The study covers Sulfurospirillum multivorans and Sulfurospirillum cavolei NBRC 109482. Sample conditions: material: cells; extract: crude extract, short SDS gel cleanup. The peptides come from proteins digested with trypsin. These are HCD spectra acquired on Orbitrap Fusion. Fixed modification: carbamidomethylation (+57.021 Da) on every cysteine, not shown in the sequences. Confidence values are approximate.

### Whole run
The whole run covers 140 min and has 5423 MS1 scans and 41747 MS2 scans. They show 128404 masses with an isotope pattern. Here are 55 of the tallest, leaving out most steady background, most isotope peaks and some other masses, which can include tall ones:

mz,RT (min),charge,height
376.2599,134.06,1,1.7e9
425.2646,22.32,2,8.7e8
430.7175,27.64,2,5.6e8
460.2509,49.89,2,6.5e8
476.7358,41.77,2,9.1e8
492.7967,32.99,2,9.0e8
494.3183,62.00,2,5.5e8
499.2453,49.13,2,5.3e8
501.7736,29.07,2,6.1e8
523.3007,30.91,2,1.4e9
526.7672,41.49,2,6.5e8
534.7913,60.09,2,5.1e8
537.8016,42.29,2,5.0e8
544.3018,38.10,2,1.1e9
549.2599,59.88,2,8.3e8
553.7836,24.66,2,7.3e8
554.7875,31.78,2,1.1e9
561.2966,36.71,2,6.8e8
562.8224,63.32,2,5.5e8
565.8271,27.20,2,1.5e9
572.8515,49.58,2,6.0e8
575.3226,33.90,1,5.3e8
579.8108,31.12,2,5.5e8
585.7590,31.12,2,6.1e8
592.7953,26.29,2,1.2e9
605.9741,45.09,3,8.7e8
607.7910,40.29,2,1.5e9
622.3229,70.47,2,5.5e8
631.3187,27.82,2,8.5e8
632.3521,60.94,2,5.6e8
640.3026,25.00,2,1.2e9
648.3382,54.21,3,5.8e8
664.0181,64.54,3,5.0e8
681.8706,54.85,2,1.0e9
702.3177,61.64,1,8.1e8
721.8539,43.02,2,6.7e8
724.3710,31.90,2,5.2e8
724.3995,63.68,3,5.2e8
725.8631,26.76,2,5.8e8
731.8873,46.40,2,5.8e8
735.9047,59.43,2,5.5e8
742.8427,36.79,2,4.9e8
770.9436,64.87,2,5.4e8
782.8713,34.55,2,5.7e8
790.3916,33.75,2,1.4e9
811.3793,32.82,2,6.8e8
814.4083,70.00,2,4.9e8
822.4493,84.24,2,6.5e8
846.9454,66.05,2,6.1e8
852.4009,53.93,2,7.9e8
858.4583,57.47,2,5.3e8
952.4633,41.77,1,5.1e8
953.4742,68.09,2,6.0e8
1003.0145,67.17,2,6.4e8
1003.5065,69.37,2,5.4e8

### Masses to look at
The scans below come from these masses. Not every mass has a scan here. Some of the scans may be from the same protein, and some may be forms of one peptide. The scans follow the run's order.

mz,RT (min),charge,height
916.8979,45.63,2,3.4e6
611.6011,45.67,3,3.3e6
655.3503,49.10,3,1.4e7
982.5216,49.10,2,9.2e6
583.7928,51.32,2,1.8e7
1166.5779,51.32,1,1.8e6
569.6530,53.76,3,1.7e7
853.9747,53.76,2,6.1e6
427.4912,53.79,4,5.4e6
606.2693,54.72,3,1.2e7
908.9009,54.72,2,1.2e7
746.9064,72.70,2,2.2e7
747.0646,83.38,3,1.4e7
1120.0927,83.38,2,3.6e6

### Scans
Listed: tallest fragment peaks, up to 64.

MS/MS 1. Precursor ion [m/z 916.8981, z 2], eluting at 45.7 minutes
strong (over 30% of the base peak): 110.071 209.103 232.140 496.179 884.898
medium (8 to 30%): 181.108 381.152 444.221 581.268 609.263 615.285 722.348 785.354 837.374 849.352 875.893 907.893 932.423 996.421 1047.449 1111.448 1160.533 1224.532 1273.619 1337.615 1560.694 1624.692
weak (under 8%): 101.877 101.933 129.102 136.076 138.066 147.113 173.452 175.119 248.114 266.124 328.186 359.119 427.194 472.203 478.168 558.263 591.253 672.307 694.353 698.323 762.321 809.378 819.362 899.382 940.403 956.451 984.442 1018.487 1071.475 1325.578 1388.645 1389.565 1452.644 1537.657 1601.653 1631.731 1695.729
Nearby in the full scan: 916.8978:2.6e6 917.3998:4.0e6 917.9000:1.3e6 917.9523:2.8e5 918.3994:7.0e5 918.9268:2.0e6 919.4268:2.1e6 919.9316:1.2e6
Putative peptide: HAGDDIIDFSM[Oxidation]GNPDGR
Estimated confidence: 99%
Fragment matches: 110.071 [immonium H] | 175.119 [y1] | 181.108 [a2] | 209.103 [b2] | 232.140 [y2] | 248.114 [b3-H2O] | 266.124 [b3] | 359.119 [internal-AGDD] | 381.152 [b4] | 427.194 [y4-NH3] | 444.221 [y4] | 478.168 [b5-H2O] | 496.179 [b5] | 558.263 [y5] | 581.268 [a6] | 591.253 [b6-H2O] | 609.263 [b6] | 615.285 [y6] | 694.353 [a7] | 698.323 [y7-CH4SO] | 722.348 [b7] | 762.321 [y7] | 785.354 [y8-CH4SO] | 809.378 [a8] | 819.362 [b8-H2O] | 837.374 [b8] | 849.352 [y8] | 884.898 [parent-CH4SO++] | 907.893 [parent-H2O++] | 932.423 [y9-CH4SO] | 956.451 [a9] | 984.442 [b9] | 996.421 [y9] | 1047.449 [y10-CH4SO] | 1071.475 [b10] | 1111.448 [y10] | 1160.533 [y11-CH4SO] | 1224.532 [y11] | 1273.619 [y12-CH4SO] | 1325.578 [b13-CH4SO] | 1337.615 [y12] | 1388.645 [y13-CH4SO] | 1389.565 [b13] | 1452.644 [y13] | 1537.657 [b15-CH4SO] | 1560.694 [y15-CH4SO] | 1601.653 [b15] | 1624.692 [y15] | 1631.731 [y16-CH4SO] | 1695.729 [y16]

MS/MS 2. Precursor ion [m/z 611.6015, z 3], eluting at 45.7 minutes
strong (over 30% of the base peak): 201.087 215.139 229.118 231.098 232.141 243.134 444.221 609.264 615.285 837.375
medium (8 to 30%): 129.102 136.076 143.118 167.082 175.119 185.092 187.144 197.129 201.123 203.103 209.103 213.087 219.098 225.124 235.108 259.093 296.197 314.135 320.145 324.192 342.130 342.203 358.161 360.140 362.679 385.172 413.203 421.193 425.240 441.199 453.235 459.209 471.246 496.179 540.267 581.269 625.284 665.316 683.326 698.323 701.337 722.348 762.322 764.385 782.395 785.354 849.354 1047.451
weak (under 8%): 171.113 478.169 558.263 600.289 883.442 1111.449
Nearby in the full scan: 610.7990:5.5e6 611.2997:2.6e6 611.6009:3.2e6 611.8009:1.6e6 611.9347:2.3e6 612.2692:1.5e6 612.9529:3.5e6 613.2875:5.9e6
Same neutral mass as scan 1, in a different charge state and at about the same time. Recurring here: that scan's y1, y2, y4, y5, y6, y7, y8 and y10.
Putative peptide: HAGDDIIDFSM[Oxidation]GNPDGR
Estimated confidence: 99%
Fragment matches: 175.119 [y1] | 209.103 [b2] | 232.141 [y2] | 444.221 [y4] | 478.169 [b5-H2O] | 496.179 [b5] | 558.263 [y5] | 581.269 [a6] | 609.264 [b6] | 615.285 [y6] | 698.323 [y7-CH4SO] | 722.348 [b7] | 762.322 [y7] | 785.354 [y8-CH4SO] | 837.375 [b8] | 849.354 [y8] | 1047.451 [y10-CH4SO] | 1111.449 [y10]
Looks chimeric with: EIVEETVTTEA (2+, m/z 610.80): 219.098 [y2] | 243.134 [b2] | 320.145 [y3] | 342.203 [b3] | 421.193 [y4] | 471.246 [b4] | 600.289 [b5] | 701.337 [b6]

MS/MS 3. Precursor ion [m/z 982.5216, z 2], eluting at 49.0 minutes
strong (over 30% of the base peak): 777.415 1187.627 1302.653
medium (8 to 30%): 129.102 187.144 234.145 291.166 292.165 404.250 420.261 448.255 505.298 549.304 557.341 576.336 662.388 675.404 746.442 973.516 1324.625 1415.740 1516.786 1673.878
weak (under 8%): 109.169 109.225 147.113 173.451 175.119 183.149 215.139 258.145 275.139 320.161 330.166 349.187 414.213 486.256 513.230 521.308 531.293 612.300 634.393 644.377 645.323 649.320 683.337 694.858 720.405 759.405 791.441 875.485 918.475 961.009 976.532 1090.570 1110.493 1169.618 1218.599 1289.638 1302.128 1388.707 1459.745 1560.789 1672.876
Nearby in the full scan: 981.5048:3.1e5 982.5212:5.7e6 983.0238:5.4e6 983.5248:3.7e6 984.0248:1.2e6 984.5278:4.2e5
Putative peptide: KYGVTLDPNTEAVATLGSK
Estimated confidence: 99%
Fragment matches: 129.102 [y1-H2O] | 147.113 [y1] | 187.144 [internal-TL-CO] | 215.139 [internal-TL] | 234.145 [y2] | 258.145 [internal-GVT] | 275.139 [b2-NH3] | 291.166 [y3] | 292.165 [b2] | 320.161 [internal-YGV] | 330.166 [internal-TLD] | 349.187 [b3] | 404.250 [y4] | 420.261 [a4] | 448.255 [b4] | 505.298 [y5] | 513.230 [internal-PNTEA] | 521.308 [a5] | 531.293 [b5-H2O] | 549.304 [b5] | 576.336 [y6] | 612.300 [internal-PNTEAV] | 634.393 [a6] | 644.377 [b6-H2O] | 645.323 [b12++] | 662.388 [b6] | 675.404 [y7] | 694.858 [b13++] | 746.442 [y8] | 759.405 [b7-H2O] | 777.415 [b7] | 875.485 [y9] | 918.475 [y18++] | 973.516 [parent-H2O++] | 976.532 [y10] | 1090.570 [y11] | 1169.618 [y12-H2O] | 1187.627 [y12] | 1218.599 [b11] | 1289.638 [b12] | 1302.653 [y13] | 1388.707 [b13] | 1415.740 [y14] | 1459.745 [b14] | 1516.786 [y15] | 1560.789 [b15] | 1672.876 [y17] | 1673.878 [b16]

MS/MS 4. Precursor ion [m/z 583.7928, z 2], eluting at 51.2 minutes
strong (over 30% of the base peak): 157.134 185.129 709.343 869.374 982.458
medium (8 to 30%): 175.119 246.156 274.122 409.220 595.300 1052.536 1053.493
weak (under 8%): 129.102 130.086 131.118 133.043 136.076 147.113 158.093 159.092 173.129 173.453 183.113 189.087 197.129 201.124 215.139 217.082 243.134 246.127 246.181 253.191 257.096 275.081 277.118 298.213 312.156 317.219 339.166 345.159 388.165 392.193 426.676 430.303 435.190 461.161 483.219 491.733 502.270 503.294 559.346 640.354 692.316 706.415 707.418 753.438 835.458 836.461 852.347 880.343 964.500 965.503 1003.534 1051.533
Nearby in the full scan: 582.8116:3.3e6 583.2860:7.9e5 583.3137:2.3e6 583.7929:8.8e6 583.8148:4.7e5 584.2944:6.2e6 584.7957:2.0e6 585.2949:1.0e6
Putative peptide: LAICNWYAR
Estimated confidence: 99%
Fragment matches: 133.043 [immonium C(cam)] | 136.076 [immonium Y] | 157.134 [a2] | 158.093 [y1-NH3] | 159.092 [immonium W] | 175.119 [y1] | 185.129 [b2] | 246.127 [internal-IC-CO] | 246.156 [y2] | 274.122 [internal-IC] | 275.081 [internal-CN] | 298.213 [b3] | 345.159 [internal-AIC] | 388.165 [internal-ICN] | 392.193 [y3-NH3] | 409.220 [y3] | 426.676 [y6-NH3++] | 435.190 [y6++] | 461.161 [internal-CNW] | 483.219 [y7-NH3++] | 491.733 [y7++] | 595.300 [y4] | 692.316 [y5-NH3] | 709.343 [y5] | 852.347 [y6-NH3] | 869.374 [y6] | 982.458 [y7] | 1053.493 [y8]

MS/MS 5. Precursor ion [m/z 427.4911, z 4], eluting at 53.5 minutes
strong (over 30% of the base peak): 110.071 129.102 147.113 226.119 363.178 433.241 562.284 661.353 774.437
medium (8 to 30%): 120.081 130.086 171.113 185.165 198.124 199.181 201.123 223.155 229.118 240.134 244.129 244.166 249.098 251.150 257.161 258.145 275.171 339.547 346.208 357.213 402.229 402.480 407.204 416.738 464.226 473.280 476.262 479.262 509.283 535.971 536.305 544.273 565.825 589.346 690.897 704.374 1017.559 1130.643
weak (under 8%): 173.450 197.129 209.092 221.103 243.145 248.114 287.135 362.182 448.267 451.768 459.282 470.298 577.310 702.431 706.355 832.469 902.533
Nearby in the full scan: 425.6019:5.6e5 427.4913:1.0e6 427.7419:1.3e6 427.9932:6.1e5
Putative peptide: TPQHIIDKLVESAQK
Estimated confidence: 99%
Fragment matches: 110.071 [immonium H] | 129.102 [y1-H2O] | 130.086 [y1-NH3] | 147.113 [y1] | 171.113 [a2] | 198.124 [internal-PQ-CO] | 201.123 [internal-ID-CO] | 223.155 [internal-HI-CO] | 226.119 [internal-PQ] | 229.118 [internal-ID] | 244.129 [internal-DK] | 251.150 [internal-HI] | 257.161 [y2-H2O] | 258.145 [y2-NH3] | 275.171 [y2] | 287.135 [internal-SAQ] | 346.208 [y3] | 357.213 [internal-IDK] | 363.178 [internal-PQH] | 402.229 [y14++++] | 402.480 [y14++++ isotope] | 433.241 [y4] | 451.768 [y8++] | 464.226 [b4] | 470.298 [internal-IIDK] | 476.262 [internal-PQHI] | 479.262 [internal-HIID] | 509.283 [y9++] | 535.971 [y14+++] | 536.305 [y14+++ isotope] | 544.273 [y5-H2O] | 562.284 [y5] | 565.825 [y10++] | 577.310 [b5] | 589.346 [internal-PQHII] | 661.353 [y6] | 690.897 [y12++] | 704.374 [internal-PQHIID] | 774.437 [y7] | 902.533 [y8] | 1017.559 [y9] | 1130.643 [y10]

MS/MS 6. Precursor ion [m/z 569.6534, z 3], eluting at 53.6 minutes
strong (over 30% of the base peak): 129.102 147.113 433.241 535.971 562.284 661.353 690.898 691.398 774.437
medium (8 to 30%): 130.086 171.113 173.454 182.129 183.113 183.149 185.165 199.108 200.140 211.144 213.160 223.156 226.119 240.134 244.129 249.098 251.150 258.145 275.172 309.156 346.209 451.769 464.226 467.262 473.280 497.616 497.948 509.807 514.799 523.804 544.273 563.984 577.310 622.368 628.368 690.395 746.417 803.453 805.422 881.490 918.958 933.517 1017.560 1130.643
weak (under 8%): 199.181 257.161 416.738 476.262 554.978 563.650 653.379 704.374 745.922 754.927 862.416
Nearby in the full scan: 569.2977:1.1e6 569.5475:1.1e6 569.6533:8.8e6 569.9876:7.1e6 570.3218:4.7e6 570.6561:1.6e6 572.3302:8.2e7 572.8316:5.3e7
Same neutral mass as scan 5, at another charge and at about the same time. The peaks in common include that scan's y5, y6, y7, y8++, y9, y10, y12++ and y14+++.
Putative peptide: TPQHIIDKLVESAQK
Estimated confidence: 99%
Fragment matches: 129.102 [y1-H2O] | 130.086 [y1-NH3] | 147.113 [y1] | 171.113 [a2] | 185.165 [internal-LV-CO] | 199.108 [b2] | 213.160 [internal-LV] | 223.156 [internal-HI-CO] | 226.119 [internal-PQ] | 244.129 [internal-DK] | 251.150 [internal-HI] | 257.161 [y2-H2O] | 258.145 [y2-NH3] | 275.172 [y2] | 309.156 [b3-H2O] | 346.209 [y3] | 433.241 [y4] | 451.769 [y8++] | 464.226 [b4] | 467.262 [b8++] | 476.262 [internal-PQHI] | 514.799 [b9-H2O++] | 523.804 [b9++] | 535.971 [y14+++] | 544.273 [y5-H2O] | 562.284 [y5] | 563.650 [parent-H2O+++] | 563.984 [parent-NH3+++] | 577.310 [b5] | 622.368 [y11++] | 661.353 [y6] | 690.395 [b6] | 690.898 [y12++] | 691.398 [y12++ isotope] | 704.374 [internal-PQHIID] | 745.922 [y13-H2O++] | 746.417 [y13-NH3++] | 754.927 [y13++] | 774.437 [y7] | 803.453 [y14++] | 805.422 [b7] | 933.517 [b8] | 1017.560 [y9] | 1130.643 [y10]

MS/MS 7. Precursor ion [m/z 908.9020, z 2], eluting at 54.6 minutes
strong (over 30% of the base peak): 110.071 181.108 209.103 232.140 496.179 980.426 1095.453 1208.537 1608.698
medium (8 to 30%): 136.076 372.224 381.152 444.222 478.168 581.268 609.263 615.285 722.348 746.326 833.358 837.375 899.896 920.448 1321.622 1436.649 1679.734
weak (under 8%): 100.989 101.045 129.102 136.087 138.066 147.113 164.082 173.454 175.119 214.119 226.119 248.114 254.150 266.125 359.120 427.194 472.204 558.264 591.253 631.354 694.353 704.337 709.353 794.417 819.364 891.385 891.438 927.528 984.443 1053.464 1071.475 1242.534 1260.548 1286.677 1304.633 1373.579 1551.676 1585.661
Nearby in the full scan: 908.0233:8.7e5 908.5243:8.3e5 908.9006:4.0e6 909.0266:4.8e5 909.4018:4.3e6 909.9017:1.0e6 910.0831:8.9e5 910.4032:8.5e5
Against scan 1, the neutral mass is about 15.99 Da lighter. Recurring here: scan 1's b8, b9, b10, y1, y2, y4, y5 and y6. Moved by the same mass: that scan's b13 to 1373.579, b15 to 1585.661, y7 to 746.326, y8 to 833.358, y9 to 980.426.
Putative peptide: HAGDDIIDFSMGNPDGR
Estimated confidence: 99%
Fragment matches: 110.071 [immonium H] | 175.119 [y1] | 181.108 [a2] | 209.103 [b2] | 232.140 [y2] | 248.114 [b3-H2O] | 266.125 [b3] | 359.120 [internal-AGDD] | 381.152 [b4] | 427.194 [y4-NH3] | 444.222 [y4] | 478.168 [b5-H2O] | 496.179 [b5] | 558.264 [y5] | 581.268 [a6] | 591.253 [b6-H2O] | 609.263 [b6] | 615.285 [y6] | 694.353 [a7] | 704.337 [b7-H2O] | 722.348 [b7] | 746.326 [y7] | 819.364 [b8-H2O] | 833.358 [y8] | 837.375 [b8] | 899.896 [parent-H2O++] | 980.426 [y9] | 984.443 [b9] | 1053.464 [b10-H2O] | 1071.475 [b10] | 1095.453 [y10] | 1208.537 [y11] | 1321.622 [y12] | 1373.579 [b13] | 1436.649 [y13] | 1551.676 [y14] | 1585.661 [b15] | 1608.698 [y15] | 1679.734 [y16]

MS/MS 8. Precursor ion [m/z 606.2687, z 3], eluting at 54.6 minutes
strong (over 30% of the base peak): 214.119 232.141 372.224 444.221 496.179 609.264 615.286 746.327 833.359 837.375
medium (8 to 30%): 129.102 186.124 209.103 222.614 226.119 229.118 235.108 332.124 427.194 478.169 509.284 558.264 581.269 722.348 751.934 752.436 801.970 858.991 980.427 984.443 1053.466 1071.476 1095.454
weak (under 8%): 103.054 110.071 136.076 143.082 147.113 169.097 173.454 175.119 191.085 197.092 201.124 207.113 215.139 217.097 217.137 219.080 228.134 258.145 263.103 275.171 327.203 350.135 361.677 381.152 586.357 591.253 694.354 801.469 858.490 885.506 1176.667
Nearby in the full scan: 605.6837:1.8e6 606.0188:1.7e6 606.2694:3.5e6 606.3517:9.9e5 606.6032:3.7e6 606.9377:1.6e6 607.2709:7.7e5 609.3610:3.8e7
The same neutral mass as scan 7, in a different charge state and at about the same time. Shared peaks include scan 7's y2, y4, y5, y6, y7, y8, y9 and y10.
Putative peptide: HAGDDIIDFSMGNPDGR
Estimated confidence: 99%
Fragment matches: 110.071 [immonium H] | 175.119 [y1] | 191.085 [internal-SM-CO] | 201.124 [internal-DI-CO] | 207.113 [internal-FS-CO] | 209.103 [b2] | 217.097 [internal-FS-H2O] | 219.080 [internal-SM] | 222.614 [y4++] | 229.118 [internal-DI] | 232.141 [y2] | 235.108 [internal-FS] | 263.103 [internal-DF] | 332.124 [internal-DFS-H2O] | 350.135 [internal-DFS] | 361.677 [b7++] | 381.152 [b4] | 427.194 [y4-NH3] | 444.221 [y4] | 478.169 [b5-H2O] | 496.179 [b5] | 558.264 [y5] | 581.269 [a6] | 591.253 [b6-H2O] | 609.264 [b6] | 615.286 [y6] | 694.354 [a7] | 722.348 [b7] | 746.327 [y7] | 833.359 [y8] | 837.375 [b8] | 980.427 [y9] | 984.443 [b9] | 1053.466 [b10-H2O] | 1071.476 [b10] | 1095.454 [y10]
Looks chimeric with: VNVGGLVYKDAITIPQK (3+, m/z 605.69): 147.113 [y1] | 214.119 [b2] | 275.171 [y2] | 372.224 [y3] | 586.357 [y5] | 885.506 [y8] | 1176.667 [y10]

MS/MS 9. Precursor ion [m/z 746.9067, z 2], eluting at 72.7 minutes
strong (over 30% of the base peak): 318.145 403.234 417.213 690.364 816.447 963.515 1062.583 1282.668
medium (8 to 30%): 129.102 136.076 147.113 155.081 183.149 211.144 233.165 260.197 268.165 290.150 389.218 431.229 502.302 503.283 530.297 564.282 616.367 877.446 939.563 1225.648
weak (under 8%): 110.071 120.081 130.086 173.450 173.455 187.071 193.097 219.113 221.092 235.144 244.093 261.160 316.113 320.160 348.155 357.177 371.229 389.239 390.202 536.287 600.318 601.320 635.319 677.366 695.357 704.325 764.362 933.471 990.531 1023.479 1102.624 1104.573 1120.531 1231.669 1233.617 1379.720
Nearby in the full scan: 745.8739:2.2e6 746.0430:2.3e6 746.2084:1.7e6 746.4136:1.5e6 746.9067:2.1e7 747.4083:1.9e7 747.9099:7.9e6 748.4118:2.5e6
Putative peptide: LPGYVFAEINELK
Estimated confidence: 99%
Fragment matches: 120.081 [immonium F] | 129.102 [y1-H2O] | 130.086 [y1-NH3] | 136.076 [immonium Y] | 147.113 [y1] | 155.081 [internal-PG] | 183.149 [a2] | 193.097 [internal-GY-CO] | 211.144 [b2] | 219.113 [internal-FA] | 221.092 [internal-GY] | 244.093 [internal-NE] | 260.197 [y2] | 268.165 [b3] | 318.145 [internal-PGY] | 320.160 [internal-GYV] | 348.155 [internal-FAE] | 357.177 [internal-EIN] | 371.229 [y3-H2O] | 389.239 [y3] | 403.234 [a4] | 417.213 [internal-PGYV] | 431.229 [b4] | 502.302 [a5] | 503.283 [y4] | 530.297 [b5] | 564.282 [internal-PGYVF] | 616.367 [y5] | 635.319 [internal-PGYVFA] | 677.366 [b6] | 690.364 [y12++] | 816.447 [y7] | 877.446 [b8] | 963.515 [y8] | 990.531 [b9] | 1062.583 [y9] | 1104.573 [b10] | 1225.648 [y10] | 1233.617 [b11] | 1282.668 [y11] | 1379.720 [y12]
Looks chimeric with: FIEYPVEILVNR (2+, m/z 746.41): 261.160 [b2] | 390.202 [b3] | 939.563 [y8] | 1102.624 [y9] | 1231.669 [y10]

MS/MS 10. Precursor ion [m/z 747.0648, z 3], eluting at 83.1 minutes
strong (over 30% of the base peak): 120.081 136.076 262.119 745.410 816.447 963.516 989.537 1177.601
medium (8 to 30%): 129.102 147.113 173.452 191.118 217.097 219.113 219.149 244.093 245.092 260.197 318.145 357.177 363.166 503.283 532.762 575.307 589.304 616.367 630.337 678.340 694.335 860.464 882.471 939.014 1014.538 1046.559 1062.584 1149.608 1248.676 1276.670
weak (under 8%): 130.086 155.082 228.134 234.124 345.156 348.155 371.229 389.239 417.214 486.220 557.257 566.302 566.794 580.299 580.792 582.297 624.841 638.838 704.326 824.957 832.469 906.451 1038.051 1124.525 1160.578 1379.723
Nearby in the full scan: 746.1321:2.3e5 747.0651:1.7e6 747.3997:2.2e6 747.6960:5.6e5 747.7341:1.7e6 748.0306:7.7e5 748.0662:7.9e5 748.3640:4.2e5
Relative to scan 9, the neutral mass is about 746.37 Da heavier. The peaks in common include scan 9's y2, y3, y4, y5, y7, y8, y9 and y12. Shifted by that mass: that scan's b3 to 1014.538 (b9 here), b4 to 1177.601 (b10 here), b5 to 1276.670 (b11 here).
Putative peptide: FNTIDRLPGYVFAEINELK
Estimated confidence: 99%
Fragment matches: 120.081 [immonium F] | 129.102 [y1-H2O] | 130.086 [y1-NH3] | 136.076 [immonium Y] | 147.113 [y1] | 155.082 [internal-PG] | 191.118 [internal-FA-CO] | 219.113 [internal-FA] | 228.134 [internal-IN] | 234.124 [a2] | 244.093 [internal-NE] | 245.092 [b2-NH3] | 260.197 [y2] | 262.119 [b2] | 318.145 [internal-PGY] | 345.156 [b3-H2O] | 348.155 [internal-FAE] | 357.177 [internal-EIN] | 363.166 [b3] | 371.229 [y3-H2O] | 389.239 [y3] | 417.214 [internal-PGYV] | 486.220 [internal-EINE] | 503.283 [y4] | 580.299 [b10-H2O++] | 580.792 [b10-NH3++] | 589.304 [b10++] | 616.367 [y5] | 638.838 [b11++] | 745.410 [y6] | 816.447 [y7] | 824.957 [y14++] | 832.469 [a7] | 860.464 [b7] | 882.471 [y15++] | 939.014 [y16++] | 963.516 [y8] | 989.537 [y17++] | 1014.538 [b9] | 1046.559 [y18++] | 1062.584 [y9] | 1149.608 [a10] | 1160.578 [b10-NH3] | 1177.601 [b10] | 1248.676 [a11] | 1276.670 [b11] | 1379.723 [y12]

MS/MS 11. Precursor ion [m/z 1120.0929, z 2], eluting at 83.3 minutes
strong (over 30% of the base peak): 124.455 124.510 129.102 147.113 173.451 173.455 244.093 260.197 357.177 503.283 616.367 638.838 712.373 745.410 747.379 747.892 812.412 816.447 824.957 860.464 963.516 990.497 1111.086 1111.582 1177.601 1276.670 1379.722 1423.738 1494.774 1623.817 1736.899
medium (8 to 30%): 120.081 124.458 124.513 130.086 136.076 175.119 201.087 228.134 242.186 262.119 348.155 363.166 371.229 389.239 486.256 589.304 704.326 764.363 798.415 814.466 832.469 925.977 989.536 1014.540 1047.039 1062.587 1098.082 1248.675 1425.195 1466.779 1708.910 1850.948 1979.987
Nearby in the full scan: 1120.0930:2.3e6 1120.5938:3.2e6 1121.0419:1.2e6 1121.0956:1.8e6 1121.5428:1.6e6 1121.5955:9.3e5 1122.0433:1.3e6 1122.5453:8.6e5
The same neutral mass as scan 10, in a different charge state and at about the same time. Shared peaks include that scan's y5, y6, y7, y8, y9, y12, y14++ and y17++.
Putative peptide: FNTIDRLPGYVFAEINELK
Estimated confidence: 99%
Fragment matches: 120.081 [immonium F] | 129.102 [y1-H2O] | 130.086 [y1-NH3] | 136.076 [immonium Y] | 147.113 [y1] | 201.087 [internal-AE] | 228.134 [internal-IN] | 242.186 [y2-H2O] | 244.093 [internal-NE] | 260.197 [y2] | 262.119 [b2] | 348.155 [internal-FAE] | 357.177 [internal-EIN] | 363.166 [b3] | 371.229 [y3-H2O] | 389.239 [y3] | 486.256 [y4-NH3] | 503.283 [y4] | 589.304 [b10++] | 616.367 [y5] | 638.838 [b11++] | 712.373 [b12++] | 745.410 [y6] | 747.379 [b6] | 747.892 [b13++] | 812.412 [b14++] | 816.447 [y7] | 824.957 [y14++] | 832.469 [a7] | 860.464 [b7] | 925.977 [b16++] | 963.516 [y8] | 989.536 [y17++] | 990.497 [b17++] | 1014.540 [b9] | 1047.039 [b18++] | 1062.587 [y9] | 1111.086 [parent-H2O++] | 1111.582 [parent-NH3++] | 1177.601 [b10] | 1248.675 [a11] | 1276.670 [b11] | 1379.722 [y12] | 1423.738 [b12] | 1466.779 [a13] | 1494.774 [b13] | 1623.817 [b14] | 1708.910 [a15] | 1736.899 [b15] | 1850.948 [b16] | 1979.987 [b17]

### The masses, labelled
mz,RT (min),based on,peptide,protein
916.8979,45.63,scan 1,HAGDDIIDFSM[Oxidation]GNPDGR,Aspartate aminotransferase (A0AA86AIW2)
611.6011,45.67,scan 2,HAGDDIIDFSM[Oxidation]GNPDGR,Aspartate aminotransferase (A0AA86AIW2)
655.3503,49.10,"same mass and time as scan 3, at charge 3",KYGVTLDPNTEAVATLGSK,Aspartate aminotransferase (A0AA86AIW2)
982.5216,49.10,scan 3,KYGVTLDPNTEAVATLGSK,Aspartate aminotransferase (A0AA86AIW2)
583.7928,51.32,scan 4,LAICNWYAR,Aspartate aminotransferase (A0AA86AIW2)
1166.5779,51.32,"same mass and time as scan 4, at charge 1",LAICNWYAR,Aspartate aminotransferase (A0AA86AIW2)
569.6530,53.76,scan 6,TPQHIIDKLVESAQK,Aspartate aminotransferase (A0AA86AIW2)
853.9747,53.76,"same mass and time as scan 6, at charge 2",TPQHIIDKLVESAQK,Aspartate aminotransferase (A0AA86AIW2)
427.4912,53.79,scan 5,TPQHIIDKLVESAQK,Aspartate aminotransferase (A0AA86AIW2)
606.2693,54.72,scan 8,HAGDDIIDFSMGNPDGR,Aspartate aminotransferase (A0AA86AIW2)
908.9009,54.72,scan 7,HAGDDIIDFSMGNPDGR,Aspartate aminotransferase (A0AA86AIW2)
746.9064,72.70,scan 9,LPGYVFAEINELK,Aspartate aminotransferase (A0AA86AIW2)
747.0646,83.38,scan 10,FNTIDRLPGYVFAEINELK,Aspartate aminotransferase (A0AA86AIW2)
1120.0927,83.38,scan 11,FNTIDRLPGYVFAEINELK,Aspartate aminotransferase (A0AA86AIW2)

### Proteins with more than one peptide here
- Scans 1, 2, 3, 4, 5, 6, 7, 8, 9, 10 and 11: 6 peptides of Aspartate aminotransferase (SMUL_0229, A0AA86AIW2). These scans cover residues 7-25, 30-61 and 78-105 of its 403 residues.